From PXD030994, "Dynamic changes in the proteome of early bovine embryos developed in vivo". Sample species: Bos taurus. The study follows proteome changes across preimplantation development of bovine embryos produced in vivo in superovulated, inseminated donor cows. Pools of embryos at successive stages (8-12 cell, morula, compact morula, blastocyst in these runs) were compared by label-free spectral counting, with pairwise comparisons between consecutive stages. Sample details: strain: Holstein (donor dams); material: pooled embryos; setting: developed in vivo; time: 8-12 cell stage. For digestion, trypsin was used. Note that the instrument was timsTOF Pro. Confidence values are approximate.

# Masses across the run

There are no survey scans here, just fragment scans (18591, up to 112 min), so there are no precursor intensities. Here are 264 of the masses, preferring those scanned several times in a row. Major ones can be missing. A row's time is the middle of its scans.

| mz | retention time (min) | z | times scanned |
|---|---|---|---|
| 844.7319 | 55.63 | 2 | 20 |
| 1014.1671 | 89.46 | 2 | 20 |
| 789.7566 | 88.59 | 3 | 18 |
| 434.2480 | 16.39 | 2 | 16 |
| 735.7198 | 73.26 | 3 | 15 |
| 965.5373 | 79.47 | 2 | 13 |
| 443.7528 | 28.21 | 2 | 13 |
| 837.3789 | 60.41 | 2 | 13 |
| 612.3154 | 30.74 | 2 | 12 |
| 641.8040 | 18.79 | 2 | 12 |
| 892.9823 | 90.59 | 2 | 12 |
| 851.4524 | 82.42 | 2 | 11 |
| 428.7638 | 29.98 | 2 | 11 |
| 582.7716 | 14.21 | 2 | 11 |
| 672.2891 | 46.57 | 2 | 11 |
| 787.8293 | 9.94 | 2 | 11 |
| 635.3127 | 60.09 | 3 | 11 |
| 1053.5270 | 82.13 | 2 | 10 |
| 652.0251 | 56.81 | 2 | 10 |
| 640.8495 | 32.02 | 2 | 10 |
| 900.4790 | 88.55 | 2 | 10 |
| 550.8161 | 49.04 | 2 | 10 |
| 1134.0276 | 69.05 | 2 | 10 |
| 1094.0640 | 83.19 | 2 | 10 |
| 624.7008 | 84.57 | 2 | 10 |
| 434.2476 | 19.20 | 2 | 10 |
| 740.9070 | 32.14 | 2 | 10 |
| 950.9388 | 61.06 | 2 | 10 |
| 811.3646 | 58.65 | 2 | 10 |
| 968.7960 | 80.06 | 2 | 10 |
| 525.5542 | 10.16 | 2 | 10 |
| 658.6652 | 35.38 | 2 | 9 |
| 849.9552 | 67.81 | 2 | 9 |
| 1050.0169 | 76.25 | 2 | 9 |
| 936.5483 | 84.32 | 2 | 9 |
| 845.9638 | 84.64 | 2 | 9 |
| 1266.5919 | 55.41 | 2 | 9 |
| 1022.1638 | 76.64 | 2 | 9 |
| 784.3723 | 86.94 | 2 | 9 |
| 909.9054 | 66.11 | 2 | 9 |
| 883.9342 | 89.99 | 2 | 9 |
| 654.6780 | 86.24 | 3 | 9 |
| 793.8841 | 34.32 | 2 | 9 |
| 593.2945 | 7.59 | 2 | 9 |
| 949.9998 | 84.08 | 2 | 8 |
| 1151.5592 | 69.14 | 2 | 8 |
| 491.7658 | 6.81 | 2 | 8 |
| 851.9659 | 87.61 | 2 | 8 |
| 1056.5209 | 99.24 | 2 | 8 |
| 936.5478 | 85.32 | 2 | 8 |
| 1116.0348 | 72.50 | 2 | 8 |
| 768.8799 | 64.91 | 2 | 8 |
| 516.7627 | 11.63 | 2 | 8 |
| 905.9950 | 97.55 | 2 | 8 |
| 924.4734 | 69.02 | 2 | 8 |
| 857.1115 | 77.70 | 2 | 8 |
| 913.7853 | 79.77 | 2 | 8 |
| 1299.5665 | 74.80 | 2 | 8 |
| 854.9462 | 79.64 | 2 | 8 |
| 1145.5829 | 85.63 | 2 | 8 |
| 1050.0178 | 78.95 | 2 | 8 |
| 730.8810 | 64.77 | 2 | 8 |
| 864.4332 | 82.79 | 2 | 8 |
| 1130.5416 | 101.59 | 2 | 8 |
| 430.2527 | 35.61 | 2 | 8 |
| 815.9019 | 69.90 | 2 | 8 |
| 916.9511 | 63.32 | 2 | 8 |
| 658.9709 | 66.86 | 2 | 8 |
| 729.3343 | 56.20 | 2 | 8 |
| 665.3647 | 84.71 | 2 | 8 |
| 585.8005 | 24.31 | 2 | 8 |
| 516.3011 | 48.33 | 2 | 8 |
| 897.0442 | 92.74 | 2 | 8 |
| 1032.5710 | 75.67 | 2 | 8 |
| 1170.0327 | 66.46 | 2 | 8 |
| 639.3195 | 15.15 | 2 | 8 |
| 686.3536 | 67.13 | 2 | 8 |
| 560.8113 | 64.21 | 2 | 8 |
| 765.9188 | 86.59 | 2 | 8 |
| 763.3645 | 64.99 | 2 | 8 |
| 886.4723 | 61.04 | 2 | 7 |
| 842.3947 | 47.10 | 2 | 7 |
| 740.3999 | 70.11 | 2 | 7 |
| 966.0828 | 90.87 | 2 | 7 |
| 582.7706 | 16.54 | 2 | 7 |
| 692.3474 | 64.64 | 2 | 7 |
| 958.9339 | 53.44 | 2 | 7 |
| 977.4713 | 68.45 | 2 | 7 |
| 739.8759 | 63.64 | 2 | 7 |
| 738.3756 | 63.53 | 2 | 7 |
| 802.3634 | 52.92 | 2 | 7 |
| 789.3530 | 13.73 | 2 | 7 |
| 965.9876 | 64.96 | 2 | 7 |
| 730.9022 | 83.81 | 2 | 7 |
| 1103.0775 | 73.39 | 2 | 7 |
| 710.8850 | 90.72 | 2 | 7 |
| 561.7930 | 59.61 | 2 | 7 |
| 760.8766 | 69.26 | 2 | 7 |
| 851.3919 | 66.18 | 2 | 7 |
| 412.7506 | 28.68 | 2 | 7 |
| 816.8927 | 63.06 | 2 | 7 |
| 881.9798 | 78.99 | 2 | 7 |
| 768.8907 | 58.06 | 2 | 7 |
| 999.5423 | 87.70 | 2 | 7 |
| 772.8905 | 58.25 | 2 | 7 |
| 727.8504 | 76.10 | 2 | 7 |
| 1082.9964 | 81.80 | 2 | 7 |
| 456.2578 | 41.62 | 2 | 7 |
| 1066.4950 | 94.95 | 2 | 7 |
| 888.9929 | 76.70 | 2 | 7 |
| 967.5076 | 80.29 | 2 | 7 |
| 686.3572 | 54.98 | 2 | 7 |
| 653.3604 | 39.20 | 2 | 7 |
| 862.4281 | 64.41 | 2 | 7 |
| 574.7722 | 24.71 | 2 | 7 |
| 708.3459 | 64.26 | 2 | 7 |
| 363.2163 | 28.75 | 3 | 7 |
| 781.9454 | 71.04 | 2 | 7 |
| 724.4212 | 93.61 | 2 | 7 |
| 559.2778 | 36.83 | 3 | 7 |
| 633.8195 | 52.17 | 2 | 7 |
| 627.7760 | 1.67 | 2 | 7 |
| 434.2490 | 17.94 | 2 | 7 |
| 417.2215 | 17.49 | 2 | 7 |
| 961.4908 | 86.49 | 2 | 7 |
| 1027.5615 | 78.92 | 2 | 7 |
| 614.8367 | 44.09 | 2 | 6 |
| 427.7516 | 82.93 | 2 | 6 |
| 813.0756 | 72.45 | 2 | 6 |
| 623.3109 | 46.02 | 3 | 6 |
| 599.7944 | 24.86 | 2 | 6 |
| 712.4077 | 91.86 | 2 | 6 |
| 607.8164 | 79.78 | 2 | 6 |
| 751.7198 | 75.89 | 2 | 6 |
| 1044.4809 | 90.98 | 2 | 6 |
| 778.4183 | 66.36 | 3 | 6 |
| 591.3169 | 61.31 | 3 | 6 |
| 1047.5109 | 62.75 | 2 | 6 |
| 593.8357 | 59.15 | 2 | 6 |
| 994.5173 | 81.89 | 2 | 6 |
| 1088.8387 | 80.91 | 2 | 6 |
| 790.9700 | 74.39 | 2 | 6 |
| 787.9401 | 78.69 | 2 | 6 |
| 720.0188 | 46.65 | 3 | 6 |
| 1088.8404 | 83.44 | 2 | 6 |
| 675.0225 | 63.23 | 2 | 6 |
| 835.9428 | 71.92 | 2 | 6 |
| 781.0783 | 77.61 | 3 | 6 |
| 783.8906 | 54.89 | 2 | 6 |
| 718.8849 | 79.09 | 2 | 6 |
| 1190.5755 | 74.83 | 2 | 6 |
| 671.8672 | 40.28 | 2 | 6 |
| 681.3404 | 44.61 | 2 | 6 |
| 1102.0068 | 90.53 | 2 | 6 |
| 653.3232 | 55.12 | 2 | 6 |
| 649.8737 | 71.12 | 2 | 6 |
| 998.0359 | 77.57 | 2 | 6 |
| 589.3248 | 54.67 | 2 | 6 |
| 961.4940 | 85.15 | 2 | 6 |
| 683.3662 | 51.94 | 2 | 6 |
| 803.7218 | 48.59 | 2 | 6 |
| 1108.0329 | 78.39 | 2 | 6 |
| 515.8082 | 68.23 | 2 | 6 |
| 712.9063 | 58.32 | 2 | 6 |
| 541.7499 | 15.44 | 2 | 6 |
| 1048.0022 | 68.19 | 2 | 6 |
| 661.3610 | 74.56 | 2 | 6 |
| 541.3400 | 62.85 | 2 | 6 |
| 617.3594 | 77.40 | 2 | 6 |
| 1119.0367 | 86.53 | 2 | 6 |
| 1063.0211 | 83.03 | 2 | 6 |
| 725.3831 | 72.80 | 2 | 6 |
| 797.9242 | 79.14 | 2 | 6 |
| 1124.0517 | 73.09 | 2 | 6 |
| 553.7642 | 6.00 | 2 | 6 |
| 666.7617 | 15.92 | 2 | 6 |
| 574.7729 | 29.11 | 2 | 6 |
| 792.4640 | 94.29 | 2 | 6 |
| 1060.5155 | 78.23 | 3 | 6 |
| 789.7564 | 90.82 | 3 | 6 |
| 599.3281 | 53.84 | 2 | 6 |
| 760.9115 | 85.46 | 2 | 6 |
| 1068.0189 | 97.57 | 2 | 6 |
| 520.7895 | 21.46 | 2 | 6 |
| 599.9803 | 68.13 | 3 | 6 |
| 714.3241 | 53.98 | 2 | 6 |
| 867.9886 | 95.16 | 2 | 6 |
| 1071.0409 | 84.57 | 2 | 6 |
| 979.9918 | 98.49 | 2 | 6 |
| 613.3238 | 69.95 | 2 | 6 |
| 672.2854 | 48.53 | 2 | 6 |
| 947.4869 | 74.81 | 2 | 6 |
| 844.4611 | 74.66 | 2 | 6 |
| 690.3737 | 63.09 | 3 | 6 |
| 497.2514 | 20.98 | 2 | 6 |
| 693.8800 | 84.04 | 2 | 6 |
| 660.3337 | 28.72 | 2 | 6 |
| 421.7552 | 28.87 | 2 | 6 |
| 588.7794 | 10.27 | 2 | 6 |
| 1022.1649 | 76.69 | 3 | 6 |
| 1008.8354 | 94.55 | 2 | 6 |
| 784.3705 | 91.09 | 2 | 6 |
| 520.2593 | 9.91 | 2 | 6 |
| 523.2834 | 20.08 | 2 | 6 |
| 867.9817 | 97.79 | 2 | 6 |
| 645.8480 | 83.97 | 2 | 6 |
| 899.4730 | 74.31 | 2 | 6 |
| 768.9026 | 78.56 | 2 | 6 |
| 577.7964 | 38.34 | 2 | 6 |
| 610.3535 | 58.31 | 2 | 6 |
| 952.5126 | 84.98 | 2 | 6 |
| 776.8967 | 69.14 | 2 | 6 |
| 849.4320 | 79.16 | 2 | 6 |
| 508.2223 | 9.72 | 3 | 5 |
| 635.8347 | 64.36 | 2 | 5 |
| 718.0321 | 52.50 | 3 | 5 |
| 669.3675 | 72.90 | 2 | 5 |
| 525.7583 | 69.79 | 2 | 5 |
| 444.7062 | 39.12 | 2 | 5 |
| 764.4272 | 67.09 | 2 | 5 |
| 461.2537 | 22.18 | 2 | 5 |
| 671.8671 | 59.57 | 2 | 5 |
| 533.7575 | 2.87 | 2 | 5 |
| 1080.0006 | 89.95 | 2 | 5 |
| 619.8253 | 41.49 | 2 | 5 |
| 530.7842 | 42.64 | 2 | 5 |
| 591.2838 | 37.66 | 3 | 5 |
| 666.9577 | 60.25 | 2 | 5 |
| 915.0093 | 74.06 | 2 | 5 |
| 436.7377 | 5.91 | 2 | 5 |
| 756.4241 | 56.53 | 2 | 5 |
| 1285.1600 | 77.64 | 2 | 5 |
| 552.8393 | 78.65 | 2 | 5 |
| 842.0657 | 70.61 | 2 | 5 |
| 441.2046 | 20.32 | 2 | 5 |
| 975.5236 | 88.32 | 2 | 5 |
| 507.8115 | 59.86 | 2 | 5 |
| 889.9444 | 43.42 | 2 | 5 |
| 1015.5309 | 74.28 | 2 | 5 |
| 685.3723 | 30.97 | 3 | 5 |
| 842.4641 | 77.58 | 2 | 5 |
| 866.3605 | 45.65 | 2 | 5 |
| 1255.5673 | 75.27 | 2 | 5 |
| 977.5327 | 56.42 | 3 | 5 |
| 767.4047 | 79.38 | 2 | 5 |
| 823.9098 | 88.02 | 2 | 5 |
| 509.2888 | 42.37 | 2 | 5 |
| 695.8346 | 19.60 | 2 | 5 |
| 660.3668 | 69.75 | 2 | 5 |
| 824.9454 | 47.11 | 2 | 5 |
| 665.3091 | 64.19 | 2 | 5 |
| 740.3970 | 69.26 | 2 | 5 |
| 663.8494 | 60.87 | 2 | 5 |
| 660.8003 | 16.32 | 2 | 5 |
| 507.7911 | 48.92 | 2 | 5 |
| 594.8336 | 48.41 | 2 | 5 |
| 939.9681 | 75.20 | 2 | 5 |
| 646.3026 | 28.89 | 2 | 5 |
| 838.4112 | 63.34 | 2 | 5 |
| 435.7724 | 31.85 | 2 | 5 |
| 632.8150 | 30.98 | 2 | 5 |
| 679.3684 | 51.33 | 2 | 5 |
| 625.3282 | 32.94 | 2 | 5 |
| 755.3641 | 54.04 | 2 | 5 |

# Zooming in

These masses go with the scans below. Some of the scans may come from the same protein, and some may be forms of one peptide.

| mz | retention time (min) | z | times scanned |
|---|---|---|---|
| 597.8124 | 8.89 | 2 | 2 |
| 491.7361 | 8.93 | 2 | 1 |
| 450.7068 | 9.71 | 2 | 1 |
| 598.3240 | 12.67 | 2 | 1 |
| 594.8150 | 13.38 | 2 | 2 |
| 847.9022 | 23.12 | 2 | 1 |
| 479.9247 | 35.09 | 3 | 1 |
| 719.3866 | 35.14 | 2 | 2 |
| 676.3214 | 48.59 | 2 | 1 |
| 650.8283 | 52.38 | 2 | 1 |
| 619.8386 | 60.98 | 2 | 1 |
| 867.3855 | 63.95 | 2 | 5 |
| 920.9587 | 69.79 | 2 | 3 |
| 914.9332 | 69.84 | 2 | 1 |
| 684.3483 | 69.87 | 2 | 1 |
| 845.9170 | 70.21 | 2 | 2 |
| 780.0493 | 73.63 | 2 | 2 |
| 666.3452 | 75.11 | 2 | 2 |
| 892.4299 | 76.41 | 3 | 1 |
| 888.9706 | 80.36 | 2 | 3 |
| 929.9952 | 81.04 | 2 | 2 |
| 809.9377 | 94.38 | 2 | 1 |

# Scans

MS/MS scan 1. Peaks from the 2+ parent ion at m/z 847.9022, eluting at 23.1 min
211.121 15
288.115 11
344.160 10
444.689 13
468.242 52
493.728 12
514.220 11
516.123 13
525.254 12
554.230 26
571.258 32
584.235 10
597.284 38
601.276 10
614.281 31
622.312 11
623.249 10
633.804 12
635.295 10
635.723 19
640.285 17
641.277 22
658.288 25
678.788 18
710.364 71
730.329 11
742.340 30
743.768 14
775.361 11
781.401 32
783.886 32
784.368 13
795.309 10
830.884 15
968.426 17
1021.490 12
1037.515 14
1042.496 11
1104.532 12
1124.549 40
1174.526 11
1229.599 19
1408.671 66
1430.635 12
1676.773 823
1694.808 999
Identified fragments: y(4) at 468.242, b(5)-NH3 at 554.230, b(5) at 571.258, y(5) at 597.284, b(11)++ at 614.281, b(6)-H2O at 640.285, b(6) at 658.288, y(6) at 710.364, y(14)-NH3++ at 775.361, y(7) at 781.401, y(9) at 1037.515, y(10) at 1124.549, y(12) at 1408.671
ID: QGTFHSQQALEYGTK - 99%

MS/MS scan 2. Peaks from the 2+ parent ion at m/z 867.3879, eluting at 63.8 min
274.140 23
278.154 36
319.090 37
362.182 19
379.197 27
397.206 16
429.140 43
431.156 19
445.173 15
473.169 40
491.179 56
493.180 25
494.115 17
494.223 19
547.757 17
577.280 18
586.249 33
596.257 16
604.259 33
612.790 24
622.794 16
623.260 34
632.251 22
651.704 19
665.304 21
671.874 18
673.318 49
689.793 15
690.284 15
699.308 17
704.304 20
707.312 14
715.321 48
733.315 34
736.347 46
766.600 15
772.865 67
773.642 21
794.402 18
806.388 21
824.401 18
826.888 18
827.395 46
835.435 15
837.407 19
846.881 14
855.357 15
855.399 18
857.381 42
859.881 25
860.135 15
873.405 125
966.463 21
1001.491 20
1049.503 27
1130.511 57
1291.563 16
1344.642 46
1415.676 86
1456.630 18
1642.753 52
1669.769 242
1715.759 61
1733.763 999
Identified fragments: y(2) at 278.154, b(2) at 319.090, y(3) at 379.197, b(4)-H2O at 473.169, b(4) at 491.179, y(4) at 494.223, b(5)-H2O at 586.249, b(5) at 604.259, y(5) at 623.260, b(6) at 733.315, y(6) at 736.347, y(13)++ at 772.865, y(7)-H2O at 855.399, y(7) at 873.405, y(8) at 1001.491, y(9) at 1130.511, y(11) at 1344.642, y(12) at 1415.676, b(12) at 1456.630, p at 1733.763
ID: (ac)-M(ox)EATLEQHLEDTMK - 99%

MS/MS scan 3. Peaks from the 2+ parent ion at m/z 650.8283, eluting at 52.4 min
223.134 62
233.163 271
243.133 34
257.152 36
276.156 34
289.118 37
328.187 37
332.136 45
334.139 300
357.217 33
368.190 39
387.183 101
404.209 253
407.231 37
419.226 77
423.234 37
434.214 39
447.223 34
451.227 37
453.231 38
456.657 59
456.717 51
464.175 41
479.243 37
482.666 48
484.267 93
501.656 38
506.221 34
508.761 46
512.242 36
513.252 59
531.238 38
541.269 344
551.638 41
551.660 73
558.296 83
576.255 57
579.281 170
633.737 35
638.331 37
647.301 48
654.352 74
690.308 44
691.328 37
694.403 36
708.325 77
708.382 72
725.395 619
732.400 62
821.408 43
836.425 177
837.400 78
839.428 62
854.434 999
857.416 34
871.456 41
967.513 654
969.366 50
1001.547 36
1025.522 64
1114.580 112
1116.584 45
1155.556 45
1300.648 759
Identified fragments: int IE at 243.133, y(2) at 276.156, b(3) at 334.139, y(3)-NH3 at 387.183, y(3) at 404.209, a(4) at 419.226, b(4) at 447.223, int EALH at 451.227, y(8)++ at 484.267, b(9)++ at 513.252, y(4) at 541.269, b(5) at 576.255, b(6) at 647.301, y(5) at 654.352, y(6) at 725.395, y(7)-H2O at 836.425, y(7)-NH3 at 837.400, y(7) at 854.434, y(8) at 967.513, b(9) at 1025.522, y(9) at 1114.580, p at 1300.648
ID: DAFIEALHQEK - 99%

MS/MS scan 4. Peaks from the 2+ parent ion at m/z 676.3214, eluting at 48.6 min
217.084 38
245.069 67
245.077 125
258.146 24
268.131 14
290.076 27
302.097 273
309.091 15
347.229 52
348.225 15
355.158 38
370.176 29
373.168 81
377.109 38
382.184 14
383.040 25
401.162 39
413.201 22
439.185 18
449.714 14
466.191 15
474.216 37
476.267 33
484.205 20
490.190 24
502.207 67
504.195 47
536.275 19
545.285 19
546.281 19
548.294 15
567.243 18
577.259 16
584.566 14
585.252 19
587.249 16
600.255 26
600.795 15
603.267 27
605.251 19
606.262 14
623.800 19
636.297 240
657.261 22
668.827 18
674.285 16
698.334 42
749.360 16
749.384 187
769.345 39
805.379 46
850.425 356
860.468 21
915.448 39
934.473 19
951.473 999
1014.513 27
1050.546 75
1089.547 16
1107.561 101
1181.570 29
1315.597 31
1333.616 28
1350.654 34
Identified fragments: a(2) at 217.084, b(2) at 245.077, int C(cam)E at 290.076, b(3) at 302.097, y(3) at 347.229, a(4) at 373.168, int C(cam)ES at 377.109, b(4) at 401.162, a(5) at 474.216, y(4) at 476.267, b(5)-H2O at 484.205, int LC(cam)ES at 490.190, b(5) at 502.207, y(10)-H2O++ at 545.285, b(6)-H2O at 585.252, b(6) at 603.267, y(5) at 636.297, b(7)-H2O at 698.334, y(6) at 749.384, y(7) at 850.425, y(8)-NH3 at 934.473, y(8) at 951.473, y(9) at 1050.546, y(10)-H2O at 1089.547, y(10) at 1107.561
ID: DEGVTTLC(cam)ESLK - 99%

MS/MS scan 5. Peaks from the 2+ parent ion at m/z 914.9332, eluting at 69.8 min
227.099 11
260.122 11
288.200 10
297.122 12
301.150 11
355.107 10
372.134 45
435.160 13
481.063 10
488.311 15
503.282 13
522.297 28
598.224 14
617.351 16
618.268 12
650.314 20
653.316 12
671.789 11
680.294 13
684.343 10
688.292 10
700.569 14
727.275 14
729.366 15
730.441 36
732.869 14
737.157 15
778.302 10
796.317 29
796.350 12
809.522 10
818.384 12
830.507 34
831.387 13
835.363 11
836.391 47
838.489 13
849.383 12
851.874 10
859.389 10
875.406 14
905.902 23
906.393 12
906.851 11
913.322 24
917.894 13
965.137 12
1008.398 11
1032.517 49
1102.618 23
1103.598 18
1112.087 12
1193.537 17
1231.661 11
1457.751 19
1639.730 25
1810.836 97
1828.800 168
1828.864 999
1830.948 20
Identified fragments: y(2) at 288.200, b(3)-NH3 at 355.107, b(3) at 372.134, y(4) at 488.311, b(5) at 598.224, y(5) at 617.351, b(6) at 727.275, y(13)++ at 729.366, y(6) at 730.441, b(8) at 913.322, y(10) at 1102.618, y(11) at 1231.661, y(13) at 1457.751, p at 1828.864
ID: C(cam)PNPEEGESVLELSLR - 90%

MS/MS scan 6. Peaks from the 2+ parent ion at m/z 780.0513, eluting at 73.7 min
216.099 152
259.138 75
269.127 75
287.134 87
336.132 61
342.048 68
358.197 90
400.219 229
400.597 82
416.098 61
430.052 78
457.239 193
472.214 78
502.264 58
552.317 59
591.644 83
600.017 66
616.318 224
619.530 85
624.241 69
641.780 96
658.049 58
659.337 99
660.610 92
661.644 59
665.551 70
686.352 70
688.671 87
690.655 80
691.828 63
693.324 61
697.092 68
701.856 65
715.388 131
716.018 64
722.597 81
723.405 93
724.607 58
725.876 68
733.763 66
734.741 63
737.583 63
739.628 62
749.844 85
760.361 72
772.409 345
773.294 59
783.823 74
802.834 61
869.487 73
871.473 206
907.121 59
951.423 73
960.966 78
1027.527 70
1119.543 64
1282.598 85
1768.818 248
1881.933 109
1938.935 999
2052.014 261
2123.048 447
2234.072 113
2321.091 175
Identified fragments: no ion series assigned
ID: not identified

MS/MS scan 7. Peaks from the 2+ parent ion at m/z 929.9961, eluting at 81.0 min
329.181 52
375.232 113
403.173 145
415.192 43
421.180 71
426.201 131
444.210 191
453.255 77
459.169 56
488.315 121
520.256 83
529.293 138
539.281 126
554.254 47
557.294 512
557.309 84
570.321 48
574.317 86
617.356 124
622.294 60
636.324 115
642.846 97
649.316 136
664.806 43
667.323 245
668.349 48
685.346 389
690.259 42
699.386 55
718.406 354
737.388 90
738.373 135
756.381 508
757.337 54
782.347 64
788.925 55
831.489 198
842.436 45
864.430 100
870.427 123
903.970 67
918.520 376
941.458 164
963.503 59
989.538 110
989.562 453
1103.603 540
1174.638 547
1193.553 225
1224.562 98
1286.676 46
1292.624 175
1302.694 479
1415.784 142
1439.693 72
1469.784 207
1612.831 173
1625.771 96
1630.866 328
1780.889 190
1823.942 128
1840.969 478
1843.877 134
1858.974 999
Identified fragments: int IGSA at 329.181, y(3) at 375.232, b(5)-H2O at 426.201, b(5) at 444.210, y(4) at 488.315, a(6) at 529.293, b(6)-H2O at 539.281, b(6) at 557.294, y(5) at 617.356, y(12)-H2O++ at 642.846, b(7) at 685.346, y(13)-H2O++ at 699.386, y(6) at 718.406, b(8)-H2O at 738.373, b(8) at 756.381, y(7) at 831.489, a(9) at 842.436, b(9) at 870.427, y(8) at 918.520, b(10) at 941.458, y(9) at 989.562, y(10) at 1103.603, y(11) at 1174.638, y(12) at 1302.694, y(13) at 1415.784, y(14)-NH3 at 1469.784, y(16) at 1630.866, p at 1858.974
ID: DIGSALQANASLTELSLR - 99%

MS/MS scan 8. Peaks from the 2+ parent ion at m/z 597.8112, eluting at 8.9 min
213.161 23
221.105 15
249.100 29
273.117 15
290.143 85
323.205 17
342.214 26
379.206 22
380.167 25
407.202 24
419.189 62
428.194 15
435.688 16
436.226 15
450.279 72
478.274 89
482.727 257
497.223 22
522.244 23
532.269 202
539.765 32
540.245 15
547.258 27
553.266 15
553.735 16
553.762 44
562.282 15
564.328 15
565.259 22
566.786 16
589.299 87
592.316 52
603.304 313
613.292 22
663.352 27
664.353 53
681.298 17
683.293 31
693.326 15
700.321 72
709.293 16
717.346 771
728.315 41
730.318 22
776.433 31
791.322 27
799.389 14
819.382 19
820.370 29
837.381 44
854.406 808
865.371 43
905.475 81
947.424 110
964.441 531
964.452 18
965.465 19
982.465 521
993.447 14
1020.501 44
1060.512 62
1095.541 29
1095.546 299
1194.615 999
Identified fragments: b(2) at 213.161, y(2)-NH3 at 273.117, y(2) at 290.143, b(3)-H2O at 323.205, int IQH at 379.206, int QHN at 380.167, y(3) at 419.189, int HNAL at 436.226, a(4) at 450.279, b(4) at 478.274, y(8)-H2O++ at 482.727, y(4) at 532.269, y(9)-NH3++ at 539.765, p-NH3++ at 589.299, b(5) at 592.316, y(5) at 603.304, b(6) at 663.352, y(6)-NH3 at 700.321, y(6) at 717.346, b(7) at 776.433, y(7)-NH3 at 837.381, y(7) at 854.406, b(8) at 905.475, y(8)-H2O at 964.452, y(8) at 982.465, b(9) at 1020.501, y(9) at 1095.546, p at 1194.615
ID: VIQHNALEDR - 99%

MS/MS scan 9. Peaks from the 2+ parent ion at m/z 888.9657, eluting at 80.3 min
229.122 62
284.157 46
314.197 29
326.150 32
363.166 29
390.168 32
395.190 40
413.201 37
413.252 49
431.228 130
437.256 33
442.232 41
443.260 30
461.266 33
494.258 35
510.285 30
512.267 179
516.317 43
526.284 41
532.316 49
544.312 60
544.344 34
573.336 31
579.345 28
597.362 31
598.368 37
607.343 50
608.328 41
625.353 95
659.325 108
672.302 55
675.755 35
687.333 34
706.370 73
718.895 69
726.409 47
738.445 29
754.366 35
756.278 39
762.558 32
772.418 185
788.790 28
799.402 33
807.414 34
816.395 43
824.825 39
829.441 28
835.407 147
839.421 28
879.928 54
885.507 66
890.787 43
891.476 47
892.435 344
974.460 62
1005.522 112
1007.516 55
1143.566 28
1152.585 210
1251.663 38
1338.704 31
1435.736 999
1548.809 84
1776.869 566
Identified fragments: b(2) at 229.122, int PSV at 284.157, int DIPS at 413.201, int PSVF at 431.228, y(4)-H2O at 443.260, y(4) at 461.266, y(10)-H2O++ at 494.258, b(5) at 526.284, y(5) at 532.316, int PSVFI at 544.312, a(6) at 597.362, b(6)-H2O at 607.343, b(6) at 625.353, y(7) at 706.370, b(7) at 772.418, y(8) at 835.407, b(8) at 885.507, y(9) at 892.435, y(10) at 1005.522, y(11) at 1152.585, y(12) at 1251.663, y(13) at 1338.704, y(14) at 1435.736, y(15) at 1548.809
ID: IDIPSVFIGESSANSLK - 99%

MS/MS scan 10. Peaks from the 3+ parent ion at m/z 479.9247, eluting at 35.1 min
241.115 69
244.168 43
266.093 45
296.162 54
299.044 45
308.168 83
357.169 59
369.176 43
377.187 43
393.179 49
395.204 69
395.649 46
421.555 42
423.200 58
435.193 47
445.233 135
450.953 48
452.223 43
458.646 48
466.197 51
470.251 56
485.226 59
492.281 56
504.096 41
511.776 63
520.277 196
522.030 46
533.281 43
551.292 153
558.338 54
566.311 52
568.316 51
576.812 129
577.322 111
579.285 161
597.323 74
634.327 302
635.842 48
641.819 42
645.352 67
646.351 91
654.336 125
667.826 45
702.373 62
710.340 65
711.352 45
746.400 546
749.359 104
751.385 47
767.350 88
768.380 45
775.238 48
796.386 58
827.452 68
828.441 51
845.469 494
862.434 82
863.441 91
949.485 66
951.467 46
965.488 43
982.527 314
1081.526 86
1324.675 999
Identified fragments: y(2) at 244.168, int LGH at 308.168, int GHVT at 395.204, y(4) at 445.233, y(10)++ at 520.277, y(11)++ at 576.812, y(12)++ at 634.327, y(6) at 645.352, y(13)-NH3++ at 654.336, y(7) at 746.400, y(8)-H2O at 827.452, y(8)-NH3 at 828.441, y(8) at 845.469, b(9)-H2O at 862.434, b(9)-H2O isotope at 863.441, y(9)-NH3 at 965.488, y(9) at 982.527, y(13) at 1324.675
ID: IGDLGHVTSISNPK - 99%

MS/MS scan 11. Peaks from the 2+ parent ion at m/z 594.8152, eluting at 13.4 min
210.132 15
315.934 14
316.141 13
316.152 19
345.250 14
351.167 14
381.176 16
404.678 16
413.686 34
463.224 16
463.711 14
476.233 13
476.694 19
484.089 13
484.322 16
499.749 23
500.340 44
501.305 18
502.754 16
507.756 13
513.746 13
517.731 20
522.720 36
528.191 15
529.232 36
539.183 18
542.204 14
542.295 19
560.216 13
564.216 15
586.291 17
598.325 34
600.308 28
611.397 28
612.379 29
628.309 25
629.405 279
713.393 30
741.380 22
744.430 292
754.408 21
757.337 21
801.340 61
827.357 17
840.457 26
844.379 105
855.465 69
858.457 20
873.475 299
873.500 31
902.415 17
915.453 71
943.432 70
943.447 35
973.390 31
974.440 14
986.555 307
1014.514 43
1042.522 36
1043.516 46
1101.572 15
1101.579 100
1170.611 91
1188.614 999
Identified fragments: b(3) at 316.152, y(3) at 345.250, b(7)-H2O++ at 413.686, b(8)-H2O++ at 463.224, b(8)-NH3++ at 463.711, y(4)-NH3 at 484.322, int EDQR at 529.232, b(5)-H2O at 542.204, y(9)-H2O++ at 542.295, b(5) at 560.216, p-NH3++ at 586.291, y(5)-NH3 at 612.379, y(5) at 629.405, y(6) at 744.430, b(7)-NH3 at 827.357, b(7) at 844.379, y(7)-H2O at 855.465, y(7) at 873.475, a(8) at 915.453, b(8) at 943.447, y(8) at 986.555, a(9) at 1014.514, b(9) at 1042.522, b(9) isotope at 1043.516, y(9) at 1101.579, p at 1188.614
ID: SDLEDQRVVK - 99%

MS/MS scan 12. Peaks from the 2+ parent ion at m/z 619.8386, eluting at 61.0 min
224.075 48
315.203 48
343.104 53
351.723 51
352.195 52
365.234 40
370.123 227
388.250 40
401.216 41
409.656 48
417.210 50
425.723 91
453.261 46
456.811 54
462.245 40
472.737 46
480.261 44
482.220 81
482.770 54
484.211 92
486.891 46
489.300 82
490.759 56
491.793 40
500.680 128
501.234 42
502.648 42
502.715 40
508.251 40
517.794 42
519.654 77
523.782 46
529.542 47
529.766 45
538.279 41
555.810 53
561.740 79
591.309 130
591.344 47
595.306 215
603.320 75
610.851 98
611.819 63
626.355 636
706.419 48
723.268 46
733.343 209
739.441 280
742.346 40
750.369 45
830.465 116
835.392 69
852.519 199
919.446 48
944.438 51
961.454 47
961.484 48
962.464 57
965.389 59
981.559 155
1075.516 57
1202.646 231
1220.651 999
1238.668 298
Identified fragments: int LHT at 352.195, b(3)-NH3 at 370.123, y(3) at 388.250, b(7)-H2O++ at 417.210, b(4)-H2O at 482.220, y(8)-NH3++ at 482.770, y(4) at 489.300, y(9)++ at 555.810, b(5)-H2O at 595.306, y(5) at 626.355, b(6)-NH3 at 733.343, y(6) at 739.441, b(6) at 750.369, y(7) at 852.519, b(8)-H2O at 961.454, b(8)-H2O isotope at 962.464, y(8) at 981.559, b(9)-NH3 at 1075.516
ID: QEELLHTQLK - 99%

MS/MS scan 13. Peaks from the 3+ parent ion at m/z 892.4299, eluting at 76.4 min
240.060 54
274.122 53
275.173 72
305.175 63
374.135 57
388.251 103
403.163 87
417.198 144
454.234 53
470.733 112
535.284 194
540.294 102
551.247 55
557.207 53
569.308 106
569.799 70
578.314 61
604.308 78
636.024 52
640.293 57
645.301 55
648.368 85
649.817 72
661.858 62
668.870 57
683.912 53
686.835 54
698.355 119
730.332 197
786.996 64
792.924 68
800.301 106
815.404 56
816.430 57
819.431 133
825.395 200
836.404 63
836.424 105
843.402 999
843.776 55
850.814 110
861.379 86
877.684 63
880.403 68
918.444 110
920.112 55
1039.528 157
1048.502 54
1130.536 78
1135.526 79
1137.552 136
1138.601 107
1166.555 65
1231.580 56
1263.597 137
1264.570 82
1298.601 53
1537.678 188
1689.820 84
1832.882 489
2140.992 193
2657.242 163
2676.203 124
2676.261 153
Identified fragments: int C(cam)L at 274.122, y(2) at 275.173, y(3) at 388.251, int C(cam)LE at 403.163, b(4) at 417.198, y(4) at 535.284, int PVVC(cam)L at 569.308, y(5) at 648.368, b(7) at 730.332, a(8) at 815.404, y(7) at 819.431, b(8)-H2O at 825.395, b(8) at 843.402, b(10) at 1039.528, y(9) at 1048.502, y(10) at 1135.526, b(11) at 1138.601, y(11) at 1264.570, b(12) at 1298.601, y(13) at 1537.678, y(16) at 1832.882, b(20) at 2140.992
ID: LTSDPTDIPVVC(cam)LESDNGNIM(ox)IQK - 99%

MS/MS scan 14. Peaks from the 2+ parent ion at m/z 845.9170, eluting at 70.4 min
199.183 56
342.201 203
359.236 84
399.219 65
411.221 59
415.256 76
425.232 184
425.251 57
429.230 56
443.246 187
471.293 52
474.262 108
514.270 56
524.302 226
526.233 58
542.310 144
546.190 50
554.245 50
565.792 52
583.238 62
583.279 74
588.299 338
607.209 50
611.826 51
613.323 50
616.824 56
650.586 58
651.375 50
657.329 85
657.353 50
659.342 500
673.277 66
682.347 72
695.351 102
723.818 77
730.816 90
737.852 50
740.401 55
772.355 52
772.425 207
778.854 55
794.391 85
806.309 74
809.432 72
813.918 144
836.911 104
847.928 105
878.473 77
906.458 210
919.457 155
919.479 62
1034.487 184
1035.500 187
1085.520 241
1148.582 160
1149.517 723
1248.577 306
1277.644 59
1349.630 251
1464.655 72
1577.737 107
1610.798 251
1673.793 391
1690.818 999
Identified fragments: a(2) at 199.183, b(3) at 342.201, y(3) at 359.236, b(4)-H2O at 425.232, int LDTV at 429.230, b(4) at 443.246, y(4) at 474.262, b(5)-H2O at 524.302, b(5) at 542.310, y(5) at 588.299, b(6) at 657.329, y(6) at 659.342, y(13)-H2O++ at 723.818, b(7) at 772.355, y(7) at 772.425, p-CH4SO++ at 813.918, p-H2O++ at 836.911, y(8) at 919.457, y(9) at 1034.487, b(10)-H2O at 1085.520, y(10) at 1149.517, y(11) at 1248.577, y(12) at 1349.630, y(13) at 1464.655, y(14) at 1577.737, p at 1690.818
ID: LLDTVDDM(ox)LANDIAR - 99%

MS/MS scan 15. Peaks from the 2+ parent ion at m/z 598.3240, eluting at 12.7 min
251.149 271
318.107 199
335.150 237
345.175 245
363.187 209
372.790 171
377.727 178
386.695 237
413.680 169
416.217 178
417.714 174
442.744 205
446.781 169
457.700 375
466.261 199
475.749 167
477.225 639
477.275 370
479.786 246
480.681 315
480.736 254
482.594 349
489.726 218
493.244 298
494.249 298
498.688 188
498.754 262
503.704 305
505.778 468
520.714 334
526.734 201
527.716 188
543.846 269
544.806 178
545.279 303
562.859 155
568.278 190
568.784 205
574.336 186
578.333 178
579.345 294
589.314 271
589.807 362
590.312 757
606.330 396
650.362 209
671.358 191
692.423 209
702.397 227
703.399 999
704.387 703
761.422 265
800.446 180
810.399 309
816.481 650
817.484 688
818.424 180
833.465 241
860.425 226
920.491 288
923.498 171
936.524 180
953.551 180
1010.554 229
Identified fragments: y(3)-H2O at 345.175, y(3) at 363.187, y(4) at 477.225, y(8)++ at 477.275, b(5) at 493.244, y(9)++ at 505.778, p-H2O++ at 589.314, p-NH3++ at 589.807, y(5) at 590.312, b(6) at 606.330, b(7)-NH3 at 702.397, y(6) at 703.399, y(7) at 816.481, b(8) at 833.465, b(9) at 920.491, y(8)-NH3 at 936.524, y(8) at 953.551, y(9) at 1010.554
ID: ANGHLLLNSEK - 99%

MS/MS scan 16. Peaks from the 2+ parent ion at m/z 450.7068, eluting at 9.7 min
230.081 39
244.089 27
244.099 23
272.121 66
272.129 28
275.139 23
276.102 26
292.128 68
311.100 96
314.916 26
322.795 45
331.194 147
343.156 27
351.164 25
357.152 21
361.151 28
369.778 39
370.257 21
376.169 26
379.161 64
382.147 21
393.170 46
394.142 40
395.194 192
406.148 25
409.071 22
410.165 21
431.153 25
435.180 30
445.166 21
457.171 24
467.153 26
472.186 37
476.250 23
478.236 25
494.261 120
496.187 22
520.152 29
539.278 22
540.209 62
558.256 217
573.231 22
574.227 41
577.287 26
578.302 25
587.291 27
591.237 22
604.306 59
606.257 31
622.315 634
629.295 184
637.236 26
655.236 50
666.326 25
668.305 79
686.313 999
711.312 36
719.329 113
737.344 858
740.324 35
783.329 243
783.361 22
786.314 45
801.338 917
Identified fragments: int DVG at 272.121, b(4) at 435.180, b(6) at 606.257, y(6) at 622.315, b(7) at 719.329, y(7) at 737.344
ID: YDVGGNLY - 95%

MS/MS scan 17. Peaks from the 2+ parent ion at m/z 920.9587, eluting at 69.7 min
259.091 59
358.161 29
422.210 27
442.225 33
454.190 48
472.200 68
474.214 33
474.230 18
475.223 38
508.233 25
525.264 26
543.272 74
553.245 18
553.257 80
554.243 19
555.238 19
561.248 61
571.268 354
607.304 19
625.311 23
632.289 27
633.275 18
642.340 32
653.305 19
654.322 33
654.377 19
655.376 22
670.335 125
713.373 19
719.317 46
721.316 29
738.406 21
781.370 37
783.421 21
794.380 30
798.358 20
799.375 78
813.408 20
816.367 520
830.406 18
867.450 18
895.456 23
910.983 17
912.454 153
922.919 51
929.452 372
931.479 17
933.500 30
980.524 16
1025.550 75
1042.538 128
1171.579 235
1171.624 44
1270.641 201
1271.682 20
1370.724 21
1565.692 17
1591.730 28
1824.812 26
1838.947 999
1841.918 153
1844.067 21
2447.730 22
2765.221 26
Identified fragments: b(2) at 259.091, b(3) at 358.161, int EVNV at 442.225, b(4)-H2O at 454.190, b(4) at 472.200, y(4) at 474.214, a(5) at 543.272, b(5)-H2O at 553.257, b(5)-NH3 at 554.243, int PSASPD at 555.238, y(5) at 561.248, b(5) at 571.268, y(6) at 632.289, a(6) at 642.340, b(6)-NH3 at 653.305, b(6) at 670.335, y(7) at 719.317, b(7)-H2O at 781.370, y(8)-H2O at 798.358, b(7) at 799.375, y(8) at 816.367, b(8) at 912.454, y(9) at 929.452, b(9) at 1025.550, y(10) at 1042.538, y(11) at 1171.579, y(12) at 1270.641
ID: EEVNVVEILPSASPDDK - 99%

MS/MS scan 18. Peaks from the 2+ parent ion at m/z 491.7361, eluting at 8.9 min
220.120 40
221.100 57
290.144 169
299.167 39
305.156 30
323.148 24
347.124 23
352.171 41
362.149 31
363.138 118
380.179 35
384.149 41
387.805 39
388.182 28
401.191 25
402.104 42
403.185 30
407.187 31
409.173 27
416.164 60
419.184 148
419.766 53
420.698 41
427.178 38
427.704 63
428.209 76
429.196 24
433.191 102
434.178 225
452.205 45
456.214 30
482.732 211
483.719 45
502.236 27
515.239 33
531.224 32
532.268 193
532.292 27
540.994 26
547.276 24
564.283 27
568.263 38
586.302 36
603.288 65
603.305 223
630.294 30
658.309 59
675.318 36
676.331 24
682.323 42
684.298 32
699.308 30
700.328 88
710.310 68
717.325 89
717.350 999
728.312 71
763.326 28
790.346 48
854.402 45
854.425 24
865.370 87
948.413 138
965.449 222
Against scan 8, this peptide measures about 212.15 Da lighter. Recurring here: that scan's y(2), y(3), y(4), y(5), y(6) and y(7). Shifted by that mass: scan 8's b(7) to 564.283 (b(5) here).
Identified fragments: y(2) at 290.144, int NAL at 299.167, a(3) at 352.171, b(3)-H2O at 362.149, b(3)-NH3 at 363.138, y(3) at 419.184, y(7)++ at 427.704, int NALE at 428.209, int ALED at 429.196, b(4)-H2O at 433.191, b(4)-NH3 at 434.178, p-H2O++ at 482.732, y(4)-NH3 at 515.239, y(4) at 532.268, b(5) at 564.283, y(5) at 603.305, b(6)-H2O at 675.318, y(6)-NH3 at 700.328, y(6) at 717.350, b(7)-H2O at 790.346, y(7) at 854.402
ID: QHNALEDR - 99%

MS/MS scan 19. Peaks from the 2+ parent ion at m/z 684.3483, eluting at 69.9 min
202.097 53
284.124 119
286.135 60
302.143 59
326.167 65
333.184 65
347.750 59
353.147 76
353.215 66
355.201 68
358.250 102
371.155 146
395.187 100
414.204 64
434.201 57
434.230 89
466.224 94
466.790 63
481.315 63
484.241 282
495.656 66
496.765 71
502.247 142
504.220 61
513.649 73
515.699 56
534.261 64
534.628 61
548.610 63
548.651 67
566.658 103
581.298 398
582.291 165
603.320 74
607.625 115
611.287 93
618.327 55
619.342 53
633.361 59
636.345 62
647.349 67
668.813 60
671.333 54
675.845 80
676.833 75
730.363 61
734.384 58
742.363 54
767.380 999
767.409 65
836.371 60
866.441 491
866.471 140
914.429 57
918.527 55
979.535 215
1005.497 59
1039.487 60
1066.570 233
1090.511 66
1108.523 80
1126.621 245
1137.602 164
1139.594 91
Identified fragments: b(3)-H2O at 284.124, y(3) at 333.184, b(4)-H2O at 371.155, y(4) at 434.230, b(5)-H2O at 484.241, b(5) at 502.247, y(5) at 581.298, p-NH3++ at 675.845, y(6) at 767.380, y(7) at 866.441, y(8) at 979.535, y(9) at 1066.570, y(10) at 1137.602
ID: TEASLVWFTSAR - 99%

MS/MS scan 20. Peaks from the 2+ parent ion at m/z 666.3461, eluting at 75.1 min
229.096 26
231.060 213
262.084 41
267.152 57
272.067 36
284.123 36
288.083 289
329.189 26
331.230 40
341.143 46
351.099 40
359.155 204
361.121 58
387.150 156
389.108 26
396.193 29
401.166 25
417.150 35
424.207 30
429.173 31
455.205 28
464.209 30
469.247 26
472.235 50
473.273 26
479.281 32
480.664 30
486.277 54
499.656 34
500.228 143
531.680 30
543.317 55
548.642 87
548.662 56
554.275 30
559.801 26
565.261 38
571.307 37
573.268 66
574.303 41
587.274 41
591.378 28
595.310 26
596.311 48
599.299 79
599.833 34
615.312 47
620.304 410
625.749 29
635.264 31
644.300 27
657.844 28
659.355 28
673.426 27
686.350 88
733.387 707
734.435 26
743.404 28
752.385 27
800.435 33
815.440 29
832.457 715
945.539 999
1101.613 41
Identified fragments: b(2) at 231.060, b(3) at 288.083, y(3) at 331.230, a(4) at 359.155, b(4) at 387.150, a(5) at 472.235, y(8)++ at 473.273, b(5) at 500.228, a(6) at 571.307, b(6) at 599.299, y(11)-H2O++ at 599.833, y(5) at 620.304, y(6) at 733.387, y(7)-NH3 at 815.440, y(7) at 832.457, y(8) at 945.539, y(10) at 1101.613
ID: DDGVLVLC(cam)EALK - 99%

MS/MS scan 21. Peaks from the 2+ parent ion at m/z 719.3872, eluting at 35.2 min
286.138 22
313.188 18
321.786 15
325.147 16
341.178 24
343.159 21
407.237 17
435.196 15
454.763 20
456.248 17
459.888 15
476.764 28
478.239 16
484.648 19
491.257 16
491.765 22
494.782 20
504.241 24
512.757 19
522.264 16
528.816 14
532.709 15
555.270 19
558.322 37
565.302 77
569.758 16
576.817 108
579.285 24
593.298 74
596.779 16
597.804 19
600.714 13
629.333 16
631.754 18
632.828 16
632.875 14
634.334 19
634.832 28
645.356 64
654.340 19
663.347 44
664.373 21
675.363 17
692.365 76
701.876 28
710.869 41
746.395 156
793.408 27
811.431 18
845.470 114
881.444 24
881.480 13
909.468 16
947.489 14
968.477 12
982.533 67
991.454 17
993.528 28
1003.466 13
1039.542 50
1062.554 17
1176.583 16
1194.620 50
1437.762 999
The same neutral mass as scan 10, in a different charge state and at about the same time. Shared peaks include scan 10's y(6), y(7), y(8), y(9), y(11)++ and y(12)++.
Identified fragments: b(3) at 286.138, y(3)-NH3 at 341.178, int GDLG at 343.159, int LGHV at 407.237, b(5) at 456.248, y(9)++ at 491.765, y(5) at 558.322, a(6) at 565.302, y(11)++ at 576.817, b(6) at 593.298, b(12)++ at 597.804, y(12)++ at 634.334, y(12)++ isotope at 634.832, y(6) at 645.356, y(13)-NH3++ at 654.340, a(7) at 664.373, b(7) at 692.365, p-NH3++ at 710.869, y(7) at 746.395, b(8) at 793.408, y(8) at 845.470, y(9) at 982.533, b(10) at 993.528, y(10) at 1039.542, b(11)-H2O at 1062.554, b(12)-H2O at 1176.583, b(12) at 1194.620, p at 1437.762
ID: IGDLGHVTSISNPK - 99%

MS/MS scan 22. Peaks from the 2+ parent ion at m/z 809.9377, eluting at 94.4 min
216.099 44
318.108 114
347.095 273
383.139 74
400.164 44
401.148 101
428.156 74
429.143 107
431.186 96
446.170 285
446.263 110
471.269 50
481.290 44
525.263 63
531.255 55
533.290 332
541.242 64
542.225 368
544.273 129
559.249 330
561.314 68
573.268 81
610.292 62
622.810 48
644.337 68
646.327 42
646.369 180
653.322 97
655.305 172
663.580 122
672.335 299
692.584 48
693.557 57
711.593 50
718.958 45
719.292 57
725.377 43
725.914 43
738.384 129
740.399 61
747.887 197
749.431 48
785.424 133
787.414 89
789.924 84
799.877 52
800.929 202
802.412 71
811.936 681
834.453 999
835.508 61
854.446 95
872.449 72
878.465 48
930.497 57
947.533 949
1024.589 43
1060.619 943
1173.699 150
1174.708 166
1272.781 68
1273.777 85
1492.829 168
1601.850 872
Identified fragments: a(2) at 216.099, int DCV at 318.108, b(3) at 347.095, b(4)-H2O at 428.156, b(4)-NH3 at 429.143, b(4) at 446.170, y(4) at 446.263, a(5) at 531.255, y(5) at 533.290, b(5)-H2O at 541.242, b(5)-NH3 at 542.225, b(5) at 559.249, a(6) at 644.337, y(6) at 646.369, b(6)-NH3 at 655.305, b(6) at 672.335, b(7) at 785.424, p-H2O++ at 800.929, y(8) at 834.453, b(8)-H2O at 854.446, b(8) at 872.449, y(9)-NH3 at 930.497, y(9) at 947.533, y(10) at 1060.619, y(11) at 1173.699, y(11) isotope at 1174.708, y(12) at 1272.781, y(12) isotope at 1273.777
ID: QDCVLLLSTISLGEK - 99%

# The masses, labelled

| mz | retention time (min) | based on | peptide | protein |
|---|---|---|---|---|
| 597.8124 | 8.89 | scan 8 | VIQHNALEDR | OPA1 |
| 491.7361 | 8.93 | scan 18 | QHNALEDR | OPA1 |
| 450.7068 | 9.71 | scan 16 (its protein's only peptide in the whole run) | YDVGGNLY | KBTBD8 (rests on one peptide) |
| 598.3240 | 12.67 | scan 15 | ANGHLLLNSEK | LARS1 |
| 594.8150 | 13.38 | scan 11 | SDLEDQRVVK | RAB27A |
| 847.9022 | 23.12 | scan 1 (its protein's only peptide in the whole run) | QGTFHSQQALEYGTK | SUCLG1 (rests on one peptide) |
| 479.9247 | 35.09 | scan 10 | IGDLGHVTSISNPK | WEE2 |
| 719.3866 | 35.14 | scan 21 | IGDLGHVTSISNPK | WEE2 |
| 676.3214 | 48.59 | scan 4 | DEGVTTLC(cam)ESLK | NLRP9 |
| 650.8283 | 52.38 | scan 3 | DAFIEALHQEK | OPA1 |
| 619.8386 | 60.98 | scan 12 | QEELLHTQLK | OPA1 |
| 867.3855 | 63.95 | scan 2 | (ac)-M(ox)EATLEQHLEDTMK | LAMTOR5 |
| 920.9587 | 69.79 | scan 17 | EEVNVVEILPSASPDDK | NPM2 |
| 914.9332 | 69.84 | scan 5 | C(cam)PNPEEGESVLELSLR | PGM2L1 |
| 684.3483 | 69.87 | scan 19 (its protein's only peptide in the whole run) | TEASLVWFTSAR | POLG2 (rests on one peptide) |
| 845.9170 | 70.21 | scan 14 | LLDTVDDM(ox)LANDIAR | EHD1 |
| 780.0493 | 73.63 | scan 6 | not assigned | - |
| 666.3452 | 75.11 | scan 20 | DDGVLVLC(cam)EALK | NLRP9 |
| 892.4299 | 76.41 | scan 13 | LTSDPTDIPVVC(cam)LESDNGNIM(ox)IQK | LAMTOR5 |
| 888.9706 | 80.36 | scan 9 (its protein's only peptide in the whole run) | IDIPSVFIGESSANSLK | RNF13 (rests on one peptide) |
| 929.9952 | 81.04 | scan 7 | DIGSALQANASLTELSLR | RNH1 |
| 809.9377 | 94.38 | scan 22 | QDCVLLLSTISLGEK | NPM2 |

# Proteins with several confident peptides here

- Scans 2 and 13: 2 peptides of Ragulator complex protein LAMTOR5 (LAMTOR5, Q3SZ68). These scans cover residues 1-14 and 55-78 of its 91 residues.
- Scans 3, 8, 12 and 18: 4 peptides of Dynamin-like GTPase OPA1, mitochondrial (OPA1, A0A3Q1LJL3). These scans cover residues 290-299, 795-804 and 1021-1031 of its 1031 residues.
- Scans 4 and 20: 2 peptides of NACHT, LRR and PYD domains-containing protein 9 (NLRP9, Q288C4). These scans cover residues 761-772 and 818-829 of its 996 residues.
- Scans 17 and 22: 2 peptides of Nucleoplasmin-2 (NPM2, D2DSG3). These scans cover residues 40-54 and 57-73 of its 200 residues.